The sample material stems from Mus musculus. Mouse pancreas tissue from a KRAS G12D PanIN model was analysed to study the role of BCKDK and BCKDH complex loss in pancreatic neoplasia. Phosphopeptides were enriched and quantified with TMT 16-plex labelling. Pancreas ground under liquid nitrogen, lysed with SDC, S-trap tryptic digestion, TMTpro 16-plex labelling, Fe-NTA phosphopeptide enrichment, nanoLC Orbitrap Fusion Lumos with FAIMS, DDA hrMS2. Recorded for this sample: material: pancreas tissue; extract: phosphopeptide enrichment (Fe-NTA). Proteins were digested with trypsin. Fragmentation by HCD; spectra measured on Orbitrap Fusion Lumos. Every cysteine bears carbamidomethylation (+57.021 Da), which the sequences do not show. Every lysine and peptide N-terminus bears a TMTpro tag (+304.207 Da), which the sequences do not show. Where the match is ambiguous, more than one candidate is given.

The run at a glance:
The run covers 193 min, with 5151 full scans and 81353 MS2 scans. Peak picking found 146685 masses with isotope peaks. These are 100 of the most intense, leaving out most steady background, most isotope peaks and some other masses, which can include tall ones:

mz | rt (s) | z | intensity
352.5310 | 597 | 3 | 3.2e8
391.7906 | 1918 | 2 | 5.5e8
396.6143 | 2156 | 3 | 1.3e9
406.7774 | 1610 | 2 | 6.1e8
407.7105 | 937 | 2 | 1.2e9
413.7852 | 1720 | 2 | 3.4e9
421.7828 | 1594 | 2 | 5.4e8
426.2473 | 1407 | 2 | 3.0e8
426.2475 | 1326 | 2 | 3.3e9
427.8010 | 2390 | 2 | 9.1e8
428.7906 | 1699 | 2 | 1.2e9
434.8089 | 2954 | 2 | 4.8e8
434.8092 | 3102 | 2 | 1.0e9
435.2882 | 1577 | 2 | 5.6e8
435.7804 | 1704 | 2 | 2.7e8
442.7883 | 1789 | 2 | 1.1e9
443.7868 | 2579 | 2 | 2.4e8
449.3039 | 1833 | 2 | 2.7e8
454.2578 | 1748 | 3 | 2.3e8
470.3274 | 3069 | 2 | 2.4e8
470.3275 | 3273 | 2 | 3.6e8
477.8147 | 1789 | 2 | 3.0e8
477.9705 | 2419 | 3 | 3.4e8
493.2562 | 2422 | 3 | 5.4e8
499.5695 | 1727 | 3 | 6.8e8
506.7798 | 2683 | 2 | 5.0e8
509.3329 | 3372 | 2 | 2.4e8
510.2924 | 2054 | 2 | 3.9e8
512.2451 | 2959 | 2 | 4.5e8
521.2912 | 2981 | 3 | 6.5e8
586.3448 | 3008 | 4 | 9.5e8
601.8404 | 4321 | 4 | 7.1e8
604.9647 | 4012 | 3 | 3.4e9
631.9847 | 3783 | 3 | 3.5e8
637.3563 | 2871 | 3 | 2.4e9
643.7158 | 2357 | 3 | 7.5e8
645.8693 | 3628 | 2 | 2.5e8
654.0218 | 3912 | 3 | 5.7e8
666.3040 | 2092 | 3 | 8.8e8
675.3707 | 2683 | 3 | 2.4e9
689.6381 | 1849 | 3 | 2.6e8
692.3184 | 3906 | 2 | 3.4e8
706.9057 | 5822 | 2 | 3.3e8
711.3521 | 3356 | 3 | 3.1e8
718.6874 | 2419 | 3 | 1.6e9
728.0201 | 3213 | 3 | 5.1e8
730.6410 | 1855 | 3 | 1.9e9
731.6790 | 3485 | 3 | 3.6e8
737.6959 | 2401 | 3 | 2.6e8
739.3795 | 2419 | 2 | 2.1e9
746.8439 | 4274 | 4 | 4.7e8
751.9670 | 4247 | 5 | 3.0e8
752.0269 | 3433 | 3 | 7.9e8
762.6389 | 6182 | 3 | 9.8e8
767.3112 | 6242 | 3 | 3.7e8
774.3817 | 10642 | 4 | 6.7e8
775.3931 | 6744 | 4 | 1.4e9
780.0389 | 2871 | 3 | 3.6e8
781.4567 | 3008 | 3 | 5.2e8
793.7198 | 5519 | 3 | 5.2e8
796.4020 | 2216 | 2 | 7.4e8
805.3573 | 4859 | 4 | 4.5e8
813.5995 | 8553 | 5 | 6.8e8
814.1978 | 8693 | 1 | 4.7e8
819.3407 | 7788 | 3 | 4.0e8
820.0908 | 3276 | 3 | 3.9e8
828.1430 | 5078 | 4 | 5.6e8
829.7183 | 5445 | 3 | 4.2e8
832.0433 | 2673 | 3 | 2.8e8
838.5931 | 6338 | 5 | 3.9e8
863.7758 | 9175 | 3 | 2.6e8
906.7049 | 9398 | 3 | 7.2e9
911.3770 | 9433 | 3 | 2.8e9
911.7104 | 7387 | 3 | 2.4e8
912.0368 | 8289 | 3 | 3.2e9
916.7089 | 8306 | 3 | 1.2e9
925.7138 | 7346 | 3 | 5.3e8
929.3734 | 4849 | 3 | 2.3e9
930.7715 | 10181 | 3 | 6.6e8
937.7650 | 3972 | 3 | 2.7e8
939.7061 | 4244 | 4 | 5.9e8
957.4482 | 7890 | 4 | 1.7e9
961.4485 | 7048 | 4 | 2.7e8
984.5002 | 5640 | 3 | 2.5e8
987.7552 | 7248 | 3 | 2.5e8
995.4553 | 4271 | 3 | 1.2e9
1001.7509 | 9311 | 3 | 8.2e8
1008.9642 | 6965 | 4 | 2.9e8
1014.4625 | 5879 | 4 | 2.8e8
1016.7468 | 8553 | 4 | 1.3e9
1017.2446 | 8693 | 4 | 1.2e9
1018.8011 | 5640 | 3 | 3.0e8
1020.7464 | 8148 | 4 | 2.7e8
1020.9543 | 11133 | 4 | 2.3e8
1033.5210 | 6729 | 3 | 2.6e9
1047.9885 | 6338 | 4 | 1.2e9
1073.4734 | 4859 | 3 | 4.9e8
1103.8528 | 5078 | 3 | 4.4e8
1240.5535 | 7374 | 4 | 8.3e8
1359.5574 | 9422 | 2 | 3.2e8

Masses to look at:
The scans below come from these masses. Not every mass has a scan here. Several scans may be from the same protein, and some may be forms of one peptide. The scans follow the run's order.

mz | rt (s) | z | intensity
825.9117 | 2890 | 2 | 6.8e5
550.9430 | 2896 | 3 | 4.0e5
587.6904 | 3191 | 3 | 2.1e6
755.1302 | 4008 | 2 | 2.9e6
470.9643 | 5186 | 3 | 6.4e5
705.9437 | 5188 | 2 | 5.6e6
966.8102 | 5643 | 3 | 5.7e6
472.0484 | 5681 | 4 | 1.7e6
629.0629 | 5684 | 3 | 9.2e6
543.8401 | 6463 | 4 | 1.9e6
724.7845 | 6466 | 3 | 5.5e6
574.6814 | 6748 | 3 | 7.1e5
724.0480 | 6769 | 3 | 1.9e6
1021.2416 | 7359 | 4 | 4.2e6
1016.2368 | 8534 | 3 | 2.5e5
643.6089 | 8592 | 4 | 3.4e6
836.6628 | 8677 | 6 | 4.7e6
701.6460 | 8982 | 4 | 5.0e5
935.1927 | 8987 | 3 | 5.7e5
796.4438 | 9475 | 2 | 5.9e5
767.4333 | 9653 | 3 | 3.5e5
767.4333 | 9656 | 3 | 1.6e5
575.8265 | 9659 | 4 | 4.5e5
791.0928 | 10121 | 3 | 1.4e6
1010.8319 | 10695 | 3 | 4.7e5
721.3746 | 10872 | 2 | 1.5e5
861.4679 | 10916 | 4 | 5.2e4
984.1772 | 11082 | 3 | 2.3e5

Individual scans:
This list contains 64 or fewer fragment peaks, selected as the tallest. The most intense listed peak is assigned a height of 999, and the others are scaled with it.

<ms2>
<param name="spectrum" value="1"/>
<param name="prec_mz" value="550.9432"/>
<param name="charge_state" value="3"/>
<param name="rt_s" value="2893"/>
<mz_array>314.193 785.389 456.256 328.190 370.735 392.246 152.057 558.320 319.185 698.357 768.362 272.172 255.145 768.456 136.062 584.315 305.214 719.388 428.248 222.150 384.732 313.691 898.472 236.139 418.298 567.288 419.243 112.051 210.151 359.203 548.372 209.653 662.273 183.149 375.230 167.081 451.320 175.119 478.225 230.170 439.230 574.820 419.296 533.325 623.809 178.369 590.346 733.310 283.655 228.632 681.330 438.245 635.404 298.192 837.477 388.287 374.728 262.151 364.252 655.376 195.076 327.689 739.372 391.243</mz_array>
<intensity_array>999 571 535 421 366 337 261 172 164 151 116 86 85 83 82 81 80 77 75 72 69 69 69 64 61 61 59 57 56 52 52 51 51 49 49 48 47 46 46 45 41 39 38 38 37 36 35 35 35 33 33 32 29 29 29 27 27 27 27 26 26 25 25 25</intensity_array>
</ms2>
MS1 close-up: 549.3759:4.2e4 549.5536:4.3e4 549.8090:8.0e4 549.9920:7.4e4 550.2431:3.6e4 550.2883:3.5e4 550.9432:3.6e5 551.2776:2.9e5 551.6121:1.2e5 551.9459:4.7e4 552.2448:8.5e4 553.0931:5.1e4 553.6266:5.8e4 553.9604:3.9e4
Plausible peptides:
#1 SPS[+79.9663]PISNQPSPR, probability 99%
Protein: TGF-beta-activated kinase 1 and MAP3K7-binding protein 3 (Tab3, Q571K4)
Peak assignments:
| m/z | ion |
|---|---|
| 175.12 | y1 |
| 272.17 | y2 |
| 359.20 | y3 |
| 456.26 | y4 |
| 228.63 | y4^2 |
| 584.32 | y5 |
| 698.36 | y6 |
| 785.39 | y7 |
| 898.47 | y8 |
| 392.25 | b1 |
| 255.15 | y2-NH3 |
| 438.25 | y4-H2O |
| 439.23 | y4-NH3 |
| 567.29 | y5-NH3 |
| 283.66 | y5-H2O^2 |
| 681.33 | y6-NH3 |
| 768.36 | y7-NH3 |
| 558.32 | b3-H3PO4 |
| 655.38 | b4-H3PO4 |
| 768.46 | b5-H3PO4 |
| 364.25 | a1 |
| 305.21 | cleaved tag |

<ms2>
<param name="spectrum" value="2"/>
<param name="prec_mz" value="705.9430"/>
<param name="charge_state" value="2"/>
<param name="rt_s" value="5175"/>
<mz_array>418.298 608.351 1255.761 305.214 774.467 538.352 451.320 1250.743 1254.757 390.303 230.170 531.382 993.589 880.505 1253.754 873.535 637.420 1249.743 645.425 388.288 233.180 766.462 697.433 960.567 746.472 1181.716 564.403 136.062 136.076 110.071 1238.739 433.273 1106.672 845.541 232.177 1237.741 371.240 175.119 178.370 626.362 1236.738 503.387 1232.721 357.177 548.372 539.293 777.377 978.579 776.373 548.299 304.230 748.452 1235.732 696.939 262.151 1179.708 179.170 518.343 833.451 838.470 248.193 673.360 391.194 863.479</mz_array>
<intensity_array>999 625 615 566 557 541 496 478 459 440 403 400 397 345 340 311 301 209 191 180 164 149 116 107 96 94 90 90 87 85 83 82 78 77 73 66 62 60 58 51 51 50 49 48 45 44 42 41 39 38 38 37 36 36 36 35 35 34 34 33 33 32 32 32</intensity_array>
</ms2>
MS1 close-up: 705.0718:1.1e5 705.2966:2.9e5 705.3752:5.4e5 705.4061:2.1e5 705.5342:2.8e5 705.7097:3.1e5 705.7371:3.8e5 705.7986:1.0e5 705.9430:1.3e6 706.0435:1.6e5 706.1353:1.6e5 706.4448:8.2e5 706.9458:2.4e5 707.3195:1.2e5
Plausible peptides:
#1 IINEVSK, probability 99%
Protein: Mesencephalic astrocyte-derived neurotrophic factor (Manf, Q9CXI5)
Peak assignments:
| m/z | ion |
|---|---|
| 451.32 | y1 |
| 538.35 | y2 |
| 637.42 | y3 |
| 766.46 | y4 |
| 880.51 | y5 |
| 993.59 | y6 |
| 418.30 | b1 |
| 531.38 | b2 |
| 645.43 | b3 |
| 774.47 | b4 |
| 873.54 | b5 |
| 960.57 | b6 |
| 748.45 | y4-H2O |
| 863.48 | y5-NH3 |
| 390.30 | a1 |
| 503.39 | a2 |
| 746.47 | a4 |
| 845.54 | a5 |
| 696.94 | precursor-H2O^2 |
| 697.43 | precursor-NH3^2 |
| 357.18 | int(INE) |
| 305.21 | cleaved tag |

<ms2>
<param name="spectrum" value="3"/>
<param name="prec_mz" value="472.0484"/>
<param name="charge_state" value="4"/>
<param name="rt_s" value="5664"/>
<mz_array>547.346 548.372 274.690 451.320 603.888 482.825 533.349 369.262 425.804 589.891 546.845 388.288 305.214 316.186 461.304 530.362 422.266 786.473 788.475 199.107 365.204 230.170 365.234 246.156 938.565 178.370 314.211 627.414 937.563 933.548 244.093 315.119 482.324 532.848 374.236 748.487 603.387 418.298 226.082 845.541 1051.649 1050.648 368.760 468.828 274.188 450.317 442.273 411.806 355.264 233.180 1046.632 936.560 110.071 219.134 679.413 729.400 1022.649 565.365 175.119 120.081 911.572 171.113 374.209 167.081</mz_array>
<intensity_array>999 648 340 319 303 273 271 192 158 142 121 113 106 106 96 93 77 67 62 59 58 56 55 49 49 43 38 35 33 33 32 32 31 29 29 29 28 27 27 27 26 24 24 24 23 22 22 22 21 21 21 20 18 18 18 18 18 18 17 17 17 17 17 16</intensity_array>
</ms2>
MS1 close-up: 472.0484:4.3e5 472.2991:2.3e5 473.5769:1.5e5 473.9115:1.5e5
Plausible peptides:
#1 KINELMPK, probability 99%
Protein: Mesencephalic astrocyte-derived neurotrophic factor (Manf, Q9CXI5)
Peak assignments:
| m/z | ion |
|---|---|
| 451.32 | y1 |
| 548.37 | y2 |
| 274.69 | y2^2 |
| 679.41 | y3 |
| 369.26 | b1^2 |
| 425.80 | b2^2 |
| 482.83 | b3^2 |
| 547.35 | b4^2 |
| 603.89 | b5^2 |
| 530.36 | y2-H2O |
| 226.08 | int(NE-H2O) |
| 244.09 | int(NE) |
| 305.21 | cleaved tag |

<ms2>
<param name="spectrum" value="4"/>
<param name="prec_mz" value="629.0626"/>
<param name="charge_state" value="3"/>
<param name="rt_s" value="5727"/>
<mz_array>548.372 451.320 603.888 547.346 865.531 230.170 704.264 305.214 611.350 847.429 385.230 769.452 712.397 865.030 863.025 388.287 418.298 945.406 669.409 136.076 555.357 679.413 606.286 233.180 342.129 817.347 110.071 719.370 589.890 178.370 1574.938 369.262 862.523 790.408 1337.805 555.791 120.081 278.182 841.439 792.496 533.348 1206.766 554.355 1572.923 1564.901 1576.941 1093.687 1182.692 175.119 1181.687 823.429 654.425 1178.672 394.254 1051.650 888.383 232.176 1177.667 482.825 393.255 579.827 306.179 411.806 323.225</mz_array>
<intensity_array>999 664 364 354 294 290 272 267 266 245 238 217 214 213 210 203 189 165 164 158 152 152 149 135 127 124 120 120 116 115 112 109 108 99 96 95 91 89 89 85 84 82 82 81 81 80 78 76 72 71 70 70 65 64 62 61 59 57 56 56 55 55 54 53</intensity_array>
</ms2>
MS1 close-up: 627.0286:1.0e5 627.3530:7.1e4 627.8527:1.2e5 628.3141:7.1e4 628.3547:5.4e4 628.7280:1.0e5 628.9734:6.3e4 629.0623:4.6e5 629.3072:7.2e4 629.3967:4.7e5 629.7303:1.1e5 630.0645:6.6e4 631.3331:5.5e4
The same neutral mass as scan 3, at another charge. Shared peaks include scan 3's b1^2, b3^2, b4^2, b5^2, y1, y2 and y3.
Plausible peptides:
#1 KINELMPK, probability 99%
Protein: Mesencephalic astrocyte-derived neurotrophic factor (Manf, Q9CXI5)
Peak assignments:
| m/z | ion |
|---|---|
| 451.32 | y1 |
| 548.37 | y2 |
| 679.41 | y3 |
| 792.50 | y4 |
| 369.26 | b1^2 |
| 482.83 | b3^2 |
| 1093.69 | b4 |
| 547.35 | b4^2 |
| 1206.77 | b5 |
| 603.89 | b5^2 |
| 1337.81 | b6 |
| 669.41 | b6^2 |
| 305.21 | cleaved tag |

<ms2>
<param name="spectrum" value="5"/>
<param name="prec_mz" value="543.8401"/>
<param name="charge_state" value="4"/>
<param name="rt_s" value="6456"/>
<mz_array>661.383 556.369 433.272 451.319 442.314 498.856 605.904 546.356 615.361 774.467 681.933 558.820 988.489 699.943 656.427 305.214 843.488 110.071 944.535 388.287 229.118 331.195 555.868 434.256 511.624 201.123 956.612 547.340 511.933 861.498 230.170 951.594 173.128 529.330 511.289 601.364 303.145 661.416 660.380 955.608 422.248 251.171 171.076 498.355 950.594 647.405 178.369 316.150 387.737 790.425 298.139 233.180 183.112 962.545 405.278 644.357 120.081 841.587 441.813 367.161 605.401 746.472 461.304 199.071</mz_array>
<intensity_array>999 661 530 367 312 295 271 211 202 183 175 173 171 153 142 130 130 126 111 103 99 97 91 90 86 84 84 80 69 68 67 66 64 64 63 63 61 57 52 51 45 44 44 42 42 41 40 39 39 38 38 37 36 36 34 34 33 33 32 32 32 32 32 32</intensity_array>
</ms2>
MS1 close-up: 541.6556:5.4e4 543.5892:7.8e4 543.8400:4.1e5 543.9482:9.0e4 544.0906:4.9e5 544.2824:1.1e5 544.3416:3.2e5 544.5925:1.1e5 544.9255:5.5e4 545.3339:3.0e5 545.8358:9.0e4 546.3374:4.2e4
Plausible peptides:
#1 QIDLSTVDLKK, probability 99%
Protein: Mesencephalic astrocyte-derived neurotrophic factor (Manf, Q9CXI5)
Peak assignments:
| m/z | ion |
|---|---|
| 451.32 | y1 |
| 442.31 | y2^2 |
| 498.86 | y3^2 |
| 556.37 | y4^2 |
| 605.90 | y5^2 |
| 656.43 | y6^2 |
| 699.94 | y7^2 |
| 433.27 | b1 |
| 546.36 | b2 |
| 661.38 | b3 |
| 774.47 | b4 |
| 861.50 | b5 |
| 962.55 | b6 |
| 529.33 | b2-NH3 |
| 644.36 | b3-NH3 |
| 843.49 | b5-H2O |
| 944.54 | b6-H2O |
| 405.28 | a1 |
| 746.47 | a4 |
| 173.13 | int(LS-CO) |
| 183.11 | int(LS-H2O) |
| 201.12 | int(LS) |
| 229.12 | int(ID) |
| 298.14 | int(DLS-H2O) |
| 316.15 | int(DLS) |
| 661.42 | int(DLK) |
| 305.21 | cleaved tag |

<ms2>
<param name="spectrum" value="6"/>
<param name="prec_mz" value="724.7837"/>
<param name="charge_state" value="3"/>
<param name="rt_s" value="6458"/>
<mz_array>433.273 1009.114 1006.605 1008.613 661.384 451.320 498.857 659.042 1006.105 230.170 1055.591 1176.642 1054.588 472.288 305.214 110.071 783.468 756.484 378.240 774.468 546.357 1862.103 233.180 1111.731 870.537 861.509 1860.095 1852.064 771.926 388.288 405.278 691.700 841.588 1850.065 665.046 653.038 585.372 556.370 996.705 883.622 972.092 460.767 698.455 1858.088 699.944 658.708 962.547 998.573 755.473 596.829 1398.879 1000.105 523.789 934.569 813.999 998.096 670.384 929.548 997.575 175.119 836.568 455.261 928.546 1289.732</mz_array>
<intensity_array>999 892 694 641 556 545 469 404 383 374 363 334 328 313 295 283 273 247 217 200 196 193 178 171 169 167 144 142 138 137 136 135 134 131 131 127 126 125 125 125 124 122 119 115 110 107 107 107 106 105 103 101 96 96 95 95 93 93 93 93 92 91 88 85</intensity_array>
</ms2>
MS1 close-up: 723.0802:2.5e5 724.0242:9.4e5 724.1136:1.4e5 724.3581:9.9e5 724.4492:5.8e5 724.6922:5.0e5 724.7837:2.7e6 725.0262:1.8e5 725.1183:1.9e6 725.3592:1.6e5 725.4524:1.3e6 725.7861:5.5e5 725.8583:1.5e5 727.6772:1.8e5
Same neutral mass as scan 5, in a different charge state and at about the same time. The peaks in common include that scan's b2, b3, b4, b6, y1, y3^2, y4^2 and y7^2.
Plausible peptides:
#1 QIDLSTVDLKK, probability 99%
Protein: Mesencephalic astrocyte-derived neurotrophic factor (Manf, Q9CXI5)
Peak assignments:
| m/z | ion |
|---|---|
| 451.32 | y1 |
| 883.62 | y2 |
| 996.71 | y3 |
| 498.86 | y3^2 |
| 1111.73 | y4 |
| 556.37 | y4^2 |
| 1398.88 | y7 |
| 699.94 | y7^2 |
| 756.48 | y8^2 |
| 814.00 | y9^2 |
| 870.54 | y10^2 |
| 433.27 | b1 |
| 546.36 | b2 |
| 661.38 | b3 |
| 774.47 | b4 |
| 962.55 | b6 |
| 1176.64 | b8 |
| 1289.73 | b9 |
| 405.28 | a1 |
| 305.21 | cleaved tag |

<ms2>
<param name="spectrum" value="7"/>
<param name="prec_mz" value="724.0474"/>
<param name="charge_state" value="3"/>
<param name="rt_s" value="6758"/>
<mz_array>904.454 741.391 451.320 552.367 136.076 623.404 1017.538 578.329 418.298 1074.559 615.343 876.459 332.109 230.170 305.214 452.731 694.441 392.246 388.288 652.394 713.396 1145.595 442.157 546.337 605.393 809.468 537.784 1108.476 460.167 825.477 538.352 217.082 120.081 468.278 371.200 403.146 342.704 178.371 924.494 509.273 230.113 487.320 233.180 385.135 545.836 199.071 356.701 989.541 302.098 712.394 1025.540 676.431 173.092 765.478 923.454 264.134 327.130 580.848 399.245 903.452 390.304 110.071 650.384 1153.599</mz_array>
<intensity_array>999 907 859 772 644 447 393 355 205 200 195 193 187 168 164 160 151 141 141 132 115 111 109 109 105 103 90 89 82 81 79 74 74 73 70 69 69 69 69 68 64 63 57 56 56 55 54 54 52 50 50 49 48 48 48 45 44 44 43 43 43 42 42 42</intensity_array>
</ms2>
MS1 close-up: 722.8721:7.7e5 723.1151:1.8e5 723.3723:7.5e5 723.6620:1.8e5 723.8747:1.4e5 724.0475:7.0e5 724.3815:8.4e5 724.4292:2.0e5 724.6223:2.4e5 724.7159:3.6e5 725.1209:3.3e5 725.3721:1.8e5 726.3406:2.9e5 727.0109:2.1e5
Plausible peptides:
#1 LCYYIGATDDAATK, probability 99%
Protein: Mesencephalic astrocyte-derived neurotrophic factor (Manf, Q9CXI5)
Peak assignments:
| m/z | ion |
|---|---|
| 451.32 | y1 |
| 552.37 | y2 |
| 623.40 | y3 |
| 694.44 | y4 |
| 809.47 | y5 |
| 924.49 | y6 |
| 1025.54 | y7 |
| 1153.60 | y9 |
| 418.30 | b1 |
| 578.33 | b2 |
| 741.39 | b3 |
| 904.45 | b4 |
| 1017.54 | b5 |
| 1074.56 | b6 |
| 1145.60 | b7 |
| 605.39 | y3-H2O |
| 676.43 | y4-H2O |
| 390.30 | a1 |
| 713.40 | a3 |
| 876.46 | a4 |
| 989.54 | a5 |
| 173.09 | int(AT) |
| 199.07 | int(TD-H2O) |
| 217.08 | int(TD) |
| 230.11 | int(GAT) |
| 302.10 | int(DDA) |
| 332.11 | int(TDD) |
| 403.15 | int(ATDD) |
| 136.08 | imm(Y) |
| 305.21 | cleaved tag |

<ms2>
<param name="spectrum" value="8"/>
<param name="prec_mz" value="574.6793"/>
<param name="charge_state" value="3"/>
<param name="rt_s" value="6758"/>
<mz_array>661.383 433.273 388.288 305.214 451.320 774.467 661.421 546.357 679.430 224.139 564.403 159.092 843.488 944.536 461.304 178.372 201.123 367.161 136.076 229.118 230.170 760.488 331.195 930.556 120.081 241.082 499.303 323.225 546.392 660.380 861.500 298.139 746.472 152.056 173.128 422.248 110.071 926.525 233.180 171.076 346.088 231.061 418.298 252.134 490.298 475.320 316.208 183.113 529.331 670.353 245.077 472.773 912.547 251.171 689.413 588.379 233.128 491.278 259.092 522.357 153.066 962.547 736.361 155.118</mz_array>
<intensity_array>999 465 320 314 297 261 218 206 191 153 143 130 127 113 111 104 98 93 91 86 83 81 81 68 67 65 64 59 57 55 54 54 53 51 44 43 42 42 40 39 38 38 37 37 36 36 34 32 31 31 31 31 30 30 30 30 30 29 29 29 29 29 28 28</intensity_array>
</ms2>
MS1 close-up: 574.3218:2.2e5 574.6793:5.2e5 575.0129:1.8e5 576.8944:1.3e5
Plausible peptides: none found

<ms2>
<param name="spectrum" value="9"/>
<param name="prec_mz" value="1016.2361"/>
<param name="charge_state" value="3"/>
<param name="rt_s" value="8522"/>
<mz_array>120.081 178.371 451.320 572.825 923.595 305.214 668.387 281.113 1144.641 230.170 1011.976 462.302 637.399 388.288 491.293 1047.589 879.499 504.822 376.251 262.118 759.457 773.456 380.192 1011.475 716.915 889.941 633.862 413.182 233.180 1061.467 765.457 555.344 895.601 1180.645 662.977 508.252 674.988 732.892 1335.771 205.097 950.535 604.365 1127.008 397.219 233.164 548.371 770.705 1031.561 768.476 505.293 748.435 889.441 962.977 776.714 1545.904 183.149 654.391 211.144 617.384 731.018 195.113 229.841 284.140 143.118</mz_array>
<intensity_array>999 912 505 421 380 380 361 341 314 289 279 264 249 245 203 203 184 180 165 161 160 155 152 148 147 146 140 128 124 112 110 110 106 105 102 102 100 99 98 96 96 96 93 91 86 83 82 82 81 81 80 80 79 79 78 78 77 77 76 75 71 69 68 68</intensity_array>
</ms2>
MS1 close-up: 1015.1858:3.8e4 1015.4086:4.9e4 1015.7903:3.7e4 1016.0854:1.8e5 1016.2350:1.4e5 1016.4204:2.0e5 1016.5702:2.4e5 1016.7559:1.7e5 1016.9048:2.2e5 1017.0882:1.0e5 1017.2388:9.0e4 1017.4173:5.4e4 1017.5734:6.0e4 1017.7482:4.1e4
Plausible peptides:
#1 WKPWEPLVEEPPANQWK, probability 99%
Protein: NADH dehydrogenase [ubiquinone] 1 alpha subcomplex subunit 5 (Ndufa5, Q9CPP6)
Peak assignments:
| m/z | ion |
|---|---|
| 451.32 | y1 |
| 637.40 | y2 |
| 765.46 | y3 |
| 879.50 | y4 |
| 950.54 | y5 |
| 1047.59 | y6 |
| 1144.64 | y7 |
| 572.83 | y7^2 |
| 491.29 | b1 |
| 923.60 | b2 |
| 462.30 | b2^2 |
| 1335.77 | b5 |
| 668.39 | b5^2 |
| 716.92 | b6^2 |
| 1545.90 | b7 |
| 773.46 | b7^2 |
| 748.44 | y3-NH3 |
| 895.60 | a2 |
| 380.19 | int(PPAN) |
| 413.18 | int(PWE) |
| 508.25 | int(PPANQ) |
| 305.21 | cleaved tag |

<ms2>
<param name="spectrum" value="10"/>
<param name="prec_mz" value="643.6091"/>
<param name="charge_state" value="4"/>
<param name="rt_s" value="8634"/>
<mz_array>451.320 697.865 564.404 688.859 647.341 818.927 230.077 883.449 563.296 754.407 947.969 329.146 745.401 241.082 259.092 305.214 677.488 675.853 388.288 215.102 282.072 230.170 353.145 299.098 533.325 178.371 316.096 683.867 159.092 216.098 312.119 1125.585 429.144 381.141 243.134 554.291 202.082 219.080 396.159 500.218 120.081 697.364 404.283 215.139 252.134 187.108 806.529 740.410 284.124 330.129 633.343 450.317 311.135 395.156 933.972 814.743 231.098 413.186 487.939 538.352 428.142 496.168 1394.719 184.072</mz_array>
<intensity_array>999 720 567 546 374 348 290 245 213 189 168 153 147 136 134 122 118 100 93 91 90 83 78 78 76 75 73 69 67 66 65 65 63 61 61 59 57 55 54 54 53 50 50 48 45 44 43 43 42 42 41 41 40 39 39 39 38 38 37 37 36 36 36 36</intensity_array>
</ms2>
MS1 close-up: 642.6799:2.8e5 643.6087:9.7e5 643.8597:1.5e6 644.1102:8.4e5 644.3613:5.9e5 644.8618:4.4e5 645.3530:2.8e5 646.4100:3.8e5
Plausible peptides:
#1 DRDVTFSPATIEEELIK, probability 99%
Protein: Mesencephalic astrocyte-derived neurotrophic factor (Manf, Q9CXI5)
Peak assignments:
| m/z | ion |
|---|---|
| 451.32 | y1 |
| 564.40 | y2 |
| 677.49 | y3 |
| 806.53 | y4 |
| 1125.59 | b7 |
| 563.30 | b7^2 |
| 647.34 | b9^2 |
| 1394.72 | b10 |
| 697.87 | b10^2 |
| 754.41 | b11^2 |
| 818.93 | b12^2 |
| 883.45 | b13^2 |
| 947.97 | b14^2 |
| 554.29 | b7-H2O^2 |
| 688.86 | b10-H2O^2 |
| 745.40 | b11-H2O^2 |
| 187.11 | int(DV-CO) |
| 215.10 | int(DV) |
| 215.14 | int(TI) |
| 231.10 | int(EE-CO) |
| 241.08 | int(EE-H2O) |
| 243.13 | int(IE) |
| 259.09 | int(EE) |
| 120.08 | imm(F) |
| 305.21 | cleaved tag |

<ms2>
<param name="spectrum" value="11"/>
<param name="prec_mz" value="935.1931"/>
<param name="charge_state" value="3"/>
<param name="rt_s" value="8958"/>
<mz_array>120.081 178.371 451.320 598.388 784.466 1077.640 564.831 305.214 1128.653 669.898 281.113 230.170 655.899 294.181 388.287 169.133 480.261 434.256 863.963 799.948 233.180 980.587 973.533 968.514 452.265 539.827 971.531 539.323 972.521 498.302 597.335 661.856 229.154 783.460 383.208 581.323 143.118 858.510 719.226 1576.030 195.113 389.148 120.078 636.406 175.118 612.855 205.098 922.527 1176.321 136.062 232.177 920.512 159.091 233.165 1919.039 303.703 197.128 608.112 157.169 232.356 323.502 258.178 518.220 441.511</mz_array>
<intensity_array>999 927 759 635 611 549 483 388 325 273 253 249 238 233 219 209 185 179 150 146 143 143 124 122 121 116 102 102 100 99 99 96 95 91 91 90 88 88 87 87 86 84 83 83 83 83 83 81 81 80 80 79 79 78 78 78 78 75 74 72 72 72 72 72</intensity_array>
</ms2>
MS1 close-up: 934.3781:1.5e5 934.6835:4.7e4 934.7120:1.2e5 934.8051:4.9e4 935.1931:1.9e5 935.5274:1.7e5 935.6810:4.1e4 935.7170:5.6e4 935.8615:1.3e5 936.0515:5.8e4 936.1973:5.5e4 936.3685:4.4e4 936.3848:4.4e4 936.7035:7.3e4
Plausible peptides:
#1 EFKDPLMQEPPVWFK, probability 99%
Protein: Sigma intracellular receptor 2 (Tmem97, Q8VD00)
Peak assignments:
| m/z | ion |
|---|---|
| 451.32 | y1 |
| 598.39 | y2 |
| 784.47 | y3 |
| 980.59 | y5 |
| 1077.64 | y6 |
| 539.32 | y6^2 |
| 434.26 | b1 |
| 581.32 | b2 |
| 1128.65 | b4 |
| 564.83 | b4^2 |
| 669.90 | b6^2 |
| 863.96 | b9^2 |
| 169.13 | int(PV-CO) |
| 195.11 | int(PP) |
| 197.13 | int(PV) |
| 294.18 | int(PPV) |
| 383.21 | int(PVW) |
| 389.15 | int(MQE) |
| 480.26 | int(PPVW) |
| 120.08 | imm(F) |
| 159.09 | imm(W) |
| 305.21 | cleaved tag |
| 539.83 | y6^2+i |

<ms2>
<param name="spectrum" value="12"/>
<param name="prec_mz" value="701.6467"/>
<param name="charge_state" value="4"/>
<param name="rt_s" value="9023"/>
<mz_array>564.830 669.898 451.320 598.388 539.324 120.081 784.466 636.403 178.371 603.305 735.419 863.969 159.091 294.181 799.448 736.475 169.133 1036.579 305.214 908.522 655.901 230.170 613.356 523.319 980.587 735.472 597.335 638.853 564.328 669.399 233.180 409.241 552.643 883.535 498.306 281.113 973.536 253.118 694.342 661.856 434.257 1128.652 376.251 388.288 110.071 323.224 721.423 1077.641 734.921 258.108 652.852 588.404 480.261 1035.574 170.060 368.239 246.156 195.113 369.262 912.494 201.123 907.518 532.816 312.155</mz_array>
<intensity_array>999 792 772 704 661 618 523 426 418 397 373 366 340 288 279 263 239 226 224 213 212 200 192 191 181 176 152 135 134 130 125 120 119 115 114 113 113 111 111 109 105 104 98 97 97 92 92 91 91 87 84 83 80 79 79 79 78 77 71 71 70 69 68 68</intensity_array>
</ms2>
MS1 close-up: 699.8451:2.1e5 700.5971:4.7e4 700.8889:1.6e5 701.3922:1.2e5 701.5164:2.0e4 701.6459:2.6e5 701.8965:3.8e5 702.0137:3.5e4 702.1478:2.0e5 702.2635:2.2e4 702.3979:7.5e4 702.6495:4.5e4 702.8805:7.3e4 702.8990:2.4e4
Same neutral mass as scan 11, in a different charge state. The peaks in common include scan 11's b6^2, b9^2, y1, y2, y3, y5, y6 and y6^2.
Plausible peptides:
#1 EFKDPLMQEPPVWFK, probability 99%
Protein: Sigma intracellular receptor 2 (Tmem97, Q8VD00)
Peak assignments:
| m/z | ion |
|---|---|
| 451.32 | y1 |
| 598.39 | y2 |
| 784.47 | y3 |
| 883.54 | y4 |
| 980.59 | y5 |
| 1077.64 | y6 |
| 539.32 | y6^2 |
| 434.26 | b1 |
| 1128.65 | b4 |
| 564.83 | b4^2 |
| 613.36 | b5^2 |
| 669.90 | b6^2 |
| 735.42 | b7^2 |
| 799.45 | b8^2 |
| 863.97 | b9^2 |
| 912.49 | b10^2 |
| 195.11 | int(PP) |
| 258.11 | int(QE) |
| 294.18 | int(PPV) |
| 480.26 | int(PPVW) |
| 120.08 | imm(F) |
| 159.09 | imm(W) |
| 305.21 | cleaved tag |

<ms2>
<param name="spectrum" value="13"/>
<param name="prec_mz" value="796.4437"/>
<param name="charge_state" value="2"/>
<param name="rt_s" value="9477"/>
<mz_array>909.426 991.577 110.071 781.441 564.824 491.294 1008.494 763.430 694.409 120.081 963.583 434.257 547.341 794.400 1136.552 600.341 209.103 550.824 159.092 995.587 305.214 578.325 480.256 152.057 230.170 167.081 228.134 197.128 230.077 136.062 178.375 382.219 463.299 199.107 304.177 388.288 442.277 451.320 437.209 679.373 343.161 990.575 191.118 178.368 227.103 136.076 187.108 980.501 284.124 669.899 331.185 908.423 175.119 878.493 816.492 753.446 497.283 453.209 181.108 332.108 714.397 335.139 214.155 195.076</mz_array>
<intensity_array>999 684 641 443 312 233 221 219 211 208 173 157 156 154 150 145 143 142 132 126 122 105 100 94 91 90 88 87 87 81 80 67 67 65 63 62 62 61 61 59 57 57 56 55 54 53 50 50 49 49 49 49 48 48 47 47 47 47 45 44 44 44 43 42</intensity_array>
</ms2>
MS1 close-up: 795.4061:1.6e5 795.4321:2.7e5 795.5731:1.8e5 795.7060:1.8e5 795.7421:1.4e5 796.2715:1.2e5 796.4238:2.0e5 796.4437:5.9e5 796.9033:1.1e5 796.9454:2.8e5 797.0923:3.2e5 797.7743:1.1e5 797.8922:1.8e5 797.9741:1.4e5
Plausible peptides:
#1 ELFSPLHALNF, probability 99%
Protein: Platelet-activating factor acetylhydrolase IB subunit alpha2 (Pafah1b2, Q61206) (or a close relative)
Peak assignments:
| m/z | ion |
|---|---|
| 714.40 | y6 |
| 434.26 | b1 |
| 547.34 | b2 |
| 694.41 | b3 |
| 781.44 | b4 |
| 878.49 | b5 |
| 991.58 | b6 |
| 564.82 | b7^2 |
| 600.34 | b8^2 |
| 763.43 | b4-H2O |
| 753.45 | a4 |
| 963.58 | a6 |
| 110.07 | imm(H) |
| 120.08 | imm(F) |
| 305.21 | cleaved tag |

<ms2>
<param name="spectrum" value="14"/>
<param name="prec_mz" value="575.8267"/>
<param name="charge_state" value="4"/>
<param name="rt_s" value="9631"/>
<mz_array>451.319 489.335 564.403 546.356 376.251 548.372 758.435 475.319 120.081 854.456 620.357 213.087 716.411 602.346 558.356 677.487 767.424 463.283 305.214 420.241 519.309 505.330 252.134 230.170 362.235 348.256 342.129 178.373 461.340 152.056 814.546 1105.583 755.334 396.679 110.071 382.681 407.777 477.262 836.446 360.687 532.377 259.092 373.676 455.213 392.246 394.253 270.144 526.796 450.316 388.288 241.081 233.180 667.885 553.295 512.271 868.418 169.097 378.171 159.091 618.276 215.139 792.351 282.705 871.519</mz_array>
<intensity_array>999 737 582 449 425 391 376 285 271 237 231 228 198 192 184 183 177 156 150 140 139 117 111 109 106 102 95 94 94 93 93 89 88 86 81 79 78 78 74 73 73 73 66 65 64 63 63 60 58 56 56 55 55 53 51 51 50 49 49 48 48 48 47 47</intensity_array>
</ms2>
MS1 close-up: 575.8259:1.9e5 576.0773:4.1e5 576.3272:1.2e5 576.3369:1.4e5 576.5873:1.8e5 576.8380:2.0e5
Against scan 10, this peptide measures about 271.13 Da lighter. The peaks in common include scan 10's y1, y2 and y3. Shifted by that mass: that scan's b7 to 854.46 (b5 here).
Plausible peptides:
#1 DVTFSPATIEEELIK, probability 99%
Protein: Mesencephalic astrocyte-derived neurotrophic factor (Manf, Q9CXI5)
Peak assignments:
| m/z | ion |
|---|---|
| 451.32 | y1 |
| 564.40 | y2 |
| 282.71 | y2^2 |
| 677.49 | y3 |
| 420.24 | b1 |
| 519.31 | b2 |
| 620.36 | b3 |
| 767.42 | b4 |
| 854.46 | b5 |
| 758.44 | y11-H2O^2 |
| 602.35 | b3-H2O |
| 836.45 | b5-H2O |
| 1105.58 | b8-H2O |
| 392.25 | a1 |
| 252.13 | int(PAT-H2O) |
| 270.14 | int(PAT) |
| 512.27 | int(PATIE) |
| 120.08 | imm(F) |
| 305.21 | cleaved tag |

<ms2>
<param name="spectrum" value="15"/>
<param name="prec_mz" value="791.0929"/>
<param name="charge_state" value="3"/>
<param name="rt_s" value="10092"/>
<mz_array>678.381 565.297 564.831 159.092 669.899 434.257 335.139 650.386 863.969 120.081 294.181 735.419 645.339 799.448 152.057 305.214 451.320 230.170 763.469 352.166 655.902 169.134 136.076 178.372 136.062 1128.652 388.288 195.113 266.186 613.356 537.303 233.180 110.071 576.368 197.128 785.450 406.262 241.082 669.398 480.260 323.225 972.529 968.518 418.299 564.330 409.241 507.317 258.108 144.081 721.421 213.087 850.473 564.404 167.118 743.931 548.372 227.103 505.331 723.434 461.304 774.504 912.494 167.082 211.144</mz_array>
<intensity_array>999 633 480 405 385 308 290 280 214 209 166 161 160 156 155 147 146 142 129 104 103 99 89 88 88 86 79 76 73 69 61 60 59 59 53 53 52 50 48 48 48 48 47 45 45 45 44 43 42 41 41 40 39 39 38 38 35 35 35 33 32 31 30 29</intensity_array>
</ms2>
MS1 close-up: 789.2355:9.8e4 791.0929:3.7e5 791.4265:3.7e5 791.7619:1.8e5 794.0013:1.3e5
Relative to scan 11, this peptide measures about 432.30 Da lighter. The peaks in common include that scan's b1, b4, b4^2, b6^2 and b9^2. Shifted by that mass: that scan's y3 to 352.17 (y2 here), y6 to 645.34 (y5 here).
Plausible peptides:
#1 EFKDPLMQEPPVWF, probability 99%
Protein: Sigma intracellular receptor 2 (Tmem97, Q8VD00)
Peak assignments:
| m/z | ion |
|---|---|
| 352.17 | y2 |
| 645.34 | y5 |
| 434.26 | b1 |
| 507.32 | b3^2 |
| 1128.65 | b4 |
| 564.83 | b4^2 |
| 613.36 | b5^2 |
| 669.90 | b6^2 |
| 735.42 | b7^2 |
| 799.45 | b8^2 |
| 863.97 | b9^2 |
| 912.49 | b10^2 |
| 406.26 | a1 |
| 294.18 | int(PPV) |
| 480.26 | int(PPVW) |
| 120.08 | imm(F) |
| 159.09 | imm(W) |
| 305.21 | cleaved tag |

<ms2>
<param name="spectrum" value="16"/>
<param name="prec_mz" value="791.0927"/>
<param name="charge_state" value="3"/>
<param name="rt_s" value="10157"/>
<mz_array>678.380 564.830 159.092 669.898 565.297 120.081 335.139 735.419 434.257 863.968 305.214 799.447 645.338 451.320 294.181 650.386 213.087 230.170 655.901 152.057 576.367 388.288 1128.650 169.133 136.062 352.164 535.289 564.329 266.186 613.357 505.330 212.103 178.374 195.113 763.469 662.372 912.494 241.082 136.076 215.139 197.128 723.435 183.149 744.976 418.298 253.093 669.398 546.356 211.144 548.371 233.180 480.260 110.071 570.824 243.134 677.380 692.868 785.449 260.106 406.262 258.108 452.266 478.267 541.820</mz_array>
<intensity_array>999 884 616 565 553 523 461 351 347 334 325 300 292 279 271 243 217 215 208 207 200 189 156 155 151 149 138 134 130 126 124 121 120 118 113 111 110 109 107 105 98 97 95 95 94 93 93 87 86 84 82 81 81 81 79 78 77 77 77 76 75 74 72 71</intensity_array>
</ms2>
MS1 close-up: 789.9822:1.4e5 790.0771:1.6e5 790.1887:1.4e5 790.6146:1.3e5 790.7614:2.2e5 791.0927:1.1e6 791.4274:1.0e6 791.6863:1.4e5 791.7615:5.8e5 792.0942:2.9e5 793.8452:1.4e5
Same precursor as scan 15. The peaks in common include scan 15's b5^2, b6^2, b7^2, b8^2, b9^2, b10^2, y2 and y5.
Plausible peptides:
#1 EFKDPLMQEPPVWF, probability 99%
Protein: Sigma intracellular receptor 2 (Tmem97, Q8VD00)
Peak assignments:
| m/z | ion |
|---|---|
| 352.16 | y2 |
| 645.34 | y5 |
| 434.26 | b1 |
| 1128.65 | b4 |
| 564.83 | b4^2 |
| 613.36 | b5^2 |
| 669.90 | b6^2 |
| 735.42 | b7^2 |
| 799.45 | b8^2 |
| 863.97 | b9^2 |
| 912.49 | b10^2 |
| 406.26 | a1 |
| 294.18 | int(PPV) |
| 480.26 | int(PPVW) |
| 120.08 | imm(F) |
| 159.09 | imm(W) |
| 305.21 | cleaved tag |

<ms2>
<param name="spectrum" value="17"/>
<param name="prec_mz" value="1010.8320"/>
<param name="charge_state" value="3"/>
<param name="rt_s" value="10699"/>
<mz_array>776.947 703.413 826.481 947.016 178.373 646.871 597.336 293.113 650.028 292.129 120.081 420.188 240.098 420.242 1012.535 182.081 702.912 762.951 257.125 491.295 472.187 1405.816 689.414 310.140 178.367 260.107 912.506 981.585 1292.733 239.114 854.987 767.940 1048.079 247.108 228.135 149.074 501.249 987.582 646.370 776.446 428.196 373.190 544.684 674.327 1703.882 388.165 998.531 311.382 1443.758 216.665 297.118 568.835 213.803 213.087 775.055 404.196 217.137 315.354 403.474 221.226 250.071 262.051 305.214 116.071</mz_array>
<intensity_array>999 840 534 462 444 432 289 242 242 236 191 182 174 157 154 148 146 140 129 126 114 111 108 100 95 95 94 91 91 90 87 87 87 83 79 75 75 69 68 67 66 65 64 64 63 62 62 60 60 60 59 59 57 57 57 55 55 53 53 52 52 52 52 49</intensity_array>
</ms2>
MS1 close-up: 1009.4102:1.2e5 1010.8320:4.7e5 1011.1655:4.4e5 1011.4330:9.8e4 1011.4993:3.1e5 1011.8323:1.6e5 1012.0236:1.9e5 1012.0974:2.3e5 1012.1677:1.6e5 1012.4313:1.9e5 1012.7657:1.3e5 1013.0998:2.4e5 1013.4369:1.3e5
Plausible peptides:
#1 DKEPDVLFVGDS[+79.9663]MVQLMQQY, probability 99%
Protein: Platelet-activating factor acetylhydrolase IB subunit alpha2 (Pafah1b2, Q61206)
Peak assignments:
| m/z | ion |
|---|---|
| 182.08 | y1 |
| 310.14 | y2 |
| 420.24 | b1 |
| 981.59 | b3 |
| 491.30 | b3^2 |
| 597.34 | b5^2 |
| 1292.73 | b6 |
| 646.87 | b6^2 |
| 1405.82 | b7 |
| 703.41 | b7^2 |
| 776.95 | b8^2 |
| 826.48 | b9^2 |
| 854.99 | b10^2 |
| 912.51 | b11^2 |
| 292.13 | y2-H2O |
| 293.11 | y2-NH3 |
| 420.19 | y3-H2O |
| 767.94 | b8-H2O^2 |
| 947.02 | b12-H3PO4^2 |
| 1012.54 | b13-H3PO4^2 |
| 213.09 | int(PD) |
| 228.14 | int(VQ) |
| 257.13 | int(QQ) |
| 260.11 | int(MQ) |
| 373.19 | int(QLM) |
| 388.17 | int(MQQ) |
| 501.25 | int(QLMQ) |
| 120.08 | imm(F) |
| 305.21 | cleaved tag |

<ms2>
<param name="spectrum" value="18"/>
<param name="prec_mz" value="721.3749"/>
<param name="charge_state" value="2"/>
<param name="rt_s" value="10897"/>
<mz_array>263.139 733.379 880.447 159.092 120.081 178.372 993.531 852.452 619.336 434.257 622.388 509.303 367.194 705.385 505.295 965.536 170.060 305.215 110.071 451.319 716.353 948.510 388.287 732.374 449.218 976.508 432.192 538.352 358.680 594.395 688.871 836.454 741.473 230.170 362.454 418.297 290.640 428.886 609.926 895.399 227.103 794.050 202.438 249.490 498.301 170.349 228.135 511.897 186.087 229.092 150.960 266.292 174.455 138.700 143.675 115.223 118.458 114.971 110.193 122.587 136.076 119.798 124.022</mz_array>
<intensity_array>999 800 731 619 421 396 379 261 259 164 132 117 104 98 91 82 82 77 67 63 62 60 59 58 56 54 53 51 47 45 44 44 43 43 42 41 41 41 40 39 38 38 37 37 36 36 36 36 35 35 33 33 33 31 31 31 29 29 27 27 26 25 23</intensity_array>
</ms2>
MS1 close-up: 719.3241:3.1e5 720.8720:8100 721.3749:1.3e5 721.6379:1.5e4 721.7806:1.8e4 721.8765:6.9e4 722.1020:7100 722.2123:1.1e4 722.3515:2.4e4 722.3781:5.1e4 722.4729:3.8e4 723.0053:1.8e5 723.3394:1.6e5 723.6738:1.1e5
Plausible peptides:
#1 EANNFLWPF, probability 99%
Protein: Large ribosomal subunit protein uL30 (Rpl7, P14148)
Peak assignments:
| m/z | ion |
|---|---|
| 263.14 | y2 |
| 449.22 | y3 |
| 434.26 | b1 |
| 505.30 | b2 |
| 619.34 | b3 |
| 733.38 | b4 |
| 880.45 | b5 |
| 993.53 | b6 |
| 716.35 | b4-NH3 |
| 976.51 | b6-NH3 |
| 705.39 | a4 |
| 852.45 | a5 |
| 965.54 | a6 |
| 186.09 | int(AN) |
| 229.09 | int(NN) |
| 120.08 | imm(F) |
| 159.09 | imm(W) |
| 305.22 | cleaved tag |

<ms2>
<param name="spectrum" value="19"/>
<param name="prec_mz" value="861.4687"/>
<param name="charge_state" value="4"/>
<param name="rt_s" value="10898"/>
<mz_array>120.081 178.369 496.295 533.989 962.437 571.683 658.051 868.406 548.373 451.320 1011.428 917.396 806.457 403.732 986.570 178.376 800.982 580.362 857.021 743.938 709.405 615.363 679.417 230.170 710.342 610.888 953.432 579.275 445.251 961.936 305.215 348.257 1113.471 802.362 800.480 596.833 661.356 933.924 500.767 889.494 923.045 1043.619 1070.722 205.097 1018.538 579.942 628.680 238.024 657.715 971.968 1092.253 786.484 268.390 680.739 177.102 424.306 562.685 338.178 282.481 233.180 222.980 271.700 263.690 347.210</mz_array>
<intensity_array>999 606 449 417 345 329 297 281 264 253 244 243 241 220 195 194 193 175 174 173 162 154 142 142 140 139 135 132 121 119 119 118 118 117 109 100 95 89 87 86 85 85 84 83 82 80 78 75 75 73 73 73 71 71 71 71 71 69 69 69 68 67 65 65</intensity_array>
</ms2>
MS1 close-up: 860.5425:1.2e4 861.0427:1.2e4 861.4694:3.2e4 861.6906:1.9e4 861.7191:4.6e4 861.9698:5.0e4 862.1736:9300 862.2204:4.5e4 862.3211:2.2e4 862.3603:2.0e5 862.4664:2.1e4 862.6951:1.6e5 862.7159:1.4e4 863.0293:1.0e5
Plausible peptides:
#1 ICKPLHELIMQLLEET[+79.9663]PEEK, probability 99%
Protein: Platelet-activating factor acetylhydrolase IB subunit alpha2 (Pafah1b2, Q61206)
Peak assignments:
| m/z | ion |
|---|---|
| 451.32 | y1 |
| 580.36 | y2 |
| 709.41 | y3 |
| 806.46 | y4 |
| 403.73 | y4^2 |
| 610.89 | b5^2 |
| 679.42 | b6^2 |
| 743.94 | b7^2 |
| 496.30 | b7^3 |
| 800.48 | b8^2 |
| 533.99 | b8^3 |
| 857.02 | b9^2 |
| 571.68 | b9^3 |
| 615.36 | b10^3 |
| 986.57 | b11^2 |
| 658.05 | b11^3 |
| 889.49 | y5-H3PO4 |
| 445.25 | y5-H3PO4^2 |
| 1018.54 | y6-H3PO4 |
| 305.22 | cleaved tag |
| 800.98 | b8^2+i |

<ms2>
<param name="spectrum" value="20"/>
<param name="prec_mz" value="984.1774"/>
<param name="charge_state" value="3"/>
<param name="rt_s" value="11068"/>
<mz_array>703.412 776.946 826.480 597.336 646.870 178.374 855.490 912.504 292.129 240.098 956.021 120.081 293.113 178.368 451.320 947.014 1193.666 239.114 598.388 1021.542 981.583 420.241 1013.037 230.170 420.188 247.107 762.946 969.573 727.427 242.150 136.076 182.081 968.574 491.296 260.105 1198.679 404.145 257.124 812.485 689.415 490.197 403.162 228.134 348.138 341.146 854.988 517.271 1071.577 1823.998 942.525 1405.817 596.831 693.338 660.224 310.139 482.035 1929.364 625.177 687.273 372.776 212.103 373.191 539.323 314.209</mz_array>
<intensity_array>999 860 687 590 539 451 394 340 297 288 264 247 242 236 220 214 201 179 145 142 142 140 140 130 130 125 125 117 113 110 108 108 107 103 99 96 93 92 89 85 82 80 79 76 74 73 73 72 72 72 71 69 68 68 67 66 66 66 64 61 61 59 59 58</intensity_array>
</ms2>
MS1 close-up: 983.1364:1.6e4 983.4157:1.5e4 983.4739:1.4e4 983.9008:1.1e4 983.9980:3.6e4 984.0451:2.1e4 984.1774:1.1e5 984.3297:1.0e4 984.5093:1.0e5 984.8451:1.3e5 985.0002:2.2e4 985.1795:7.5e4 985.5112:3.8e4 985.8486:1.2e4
Compared with scan 17, the neutral mass is about 79.96 Da lighter. The peaks in common include scan 17's b7, b7^2, b8^2, b9^2, b10^2, b11^2, y1 and y2.
Plausible peptides:
#1 DKEPDVLFVGDSMVQLMQQY, probability 99%
Protein: Platelet-activating factor acetylhydrolase IB subunit alpha2 (Pafah1b2, Q61206)
Peak assignments:
| m/z | ion |
|---|---|
| 182.08 | y1 |
| 310.14 | y2 |
| 420.24 | b1 |
| 981.58 | b3 |
| 491.30 | b3^2 |
| 1193.67 | b5 |
| 597.34 | b5^2 |
| 646.87 | b6^2 |
| 1405.82 | b7 |
| 703.41 | b7^2 |
| 776.95 | b8^2 |
| 826.48 | b9^2 |
| 854.99 | b10^2 |
| 1824.00 | b11 |
| 912.50 | b11^2 |
| 956.02 | b12^2 |
| 1021.54 | b13^2 |
| 292.13 | y2-H2O |
| 293.11 | y2-NH3 |
| 420.19 | y3-H2O |
| 947.01 | b12-H2O^2 |
| 228.13 | int(VQ) |
| 242.15 | int(QL) |
| 257.12 | int(QQ) |
| 260.11 | int(MQ) |
| 373.19 | int(QLM) |
| 120.08 | imm(F) |
| 136.08 | imm(Y) |

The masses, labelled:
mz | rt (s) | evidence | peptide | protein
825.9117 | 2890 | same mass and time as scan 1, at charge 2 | SPS[+79.9663]PISNQPSPR | Tab3
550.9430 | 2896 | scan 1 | SPS[+79.9663]PISNQPSPR | Tab3
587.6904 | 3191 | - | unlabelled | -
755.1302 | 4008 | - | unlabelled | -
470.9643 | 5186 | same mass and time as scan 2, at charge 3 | IINEVSK | Manf
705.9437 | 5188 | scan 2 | IINEVSK | Manf
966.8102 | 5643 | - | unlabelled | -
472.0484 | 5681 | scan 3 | KINELMPK | Manf
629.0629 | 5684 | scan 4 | KINELMPK | Manf
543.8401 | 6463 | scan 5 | QIDLSTVDLKK | Manf
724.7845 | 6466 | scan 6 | QIDLSTVDLKK | Manf
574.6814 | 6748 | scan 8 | unlabelled | -
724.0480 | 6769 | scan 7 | LCYYIGATDDAATK | Manf
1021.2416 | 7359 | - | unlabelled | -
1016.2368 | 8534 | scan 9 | WKPWEPLVEEPPANQWK | Ndufa5
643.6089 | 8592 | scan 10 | DRDVTFSPATIEEELIK | Manf
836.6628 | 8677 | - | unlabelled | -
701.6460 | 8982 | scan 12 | EFKDPLMQEPPVWFK | Tmem97
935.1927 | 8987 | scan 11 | EFKDPLMQEPPVWFK | Tmem97
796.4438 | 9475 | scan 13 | ELFSPLHALNF | Pafah1b2 (or a close relative)
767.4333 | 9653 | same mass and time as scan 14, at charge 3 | DVTFSPATIEEELIK | Manf
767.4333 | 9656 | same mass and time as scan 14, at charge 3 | DVTFSPATIEEELIK | Manf
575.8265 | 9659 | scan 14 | DVTFSPATIEEELIK | Manf
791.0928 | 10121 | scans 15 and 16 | EFKDPLMQEPPVWF | Tmem97
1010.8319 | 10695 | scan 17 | DKEPDVLFVGDS[+79.9663]MVQLMQQY | Pafah1b2
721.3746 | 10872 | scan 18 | EANNFLWPF | Rpl7
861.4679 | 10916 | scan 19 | ICKPLHELIMQLLEET[+79.9663]PEEK | Pafah1b2
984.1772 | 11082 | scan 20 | DKEPDVLFVGDSMVQLMQQY | Pafah1b2

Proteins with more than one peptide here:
- Scans 2, 3, 4, 5, 6, 7, 10 and 14: 6 peptides of Mesencephalic astrocyte-derived neurotrophic factor (Manf, Q9CXI5). These scans cover residues 43-59, 71-91, 121-131 and 160-167 of its 179 residues.
- Scans 11, 12, 15 and 16: 2 peptides of Sigma intracellular receptor 2 (Tmem97, Q8VD00). These scans cover residues 53-67 of its 176 residues.
- Scans 13, 17, 19 and 20: 3 peptides of Platelet-activating factor acetylhydrolase IB subunit alpha2 (Pafah1b2, Q61206). These scans cover residues 37-56, 61-71 and 205-224 of its 229 residues. 1 of the peptides could also come from a close relative.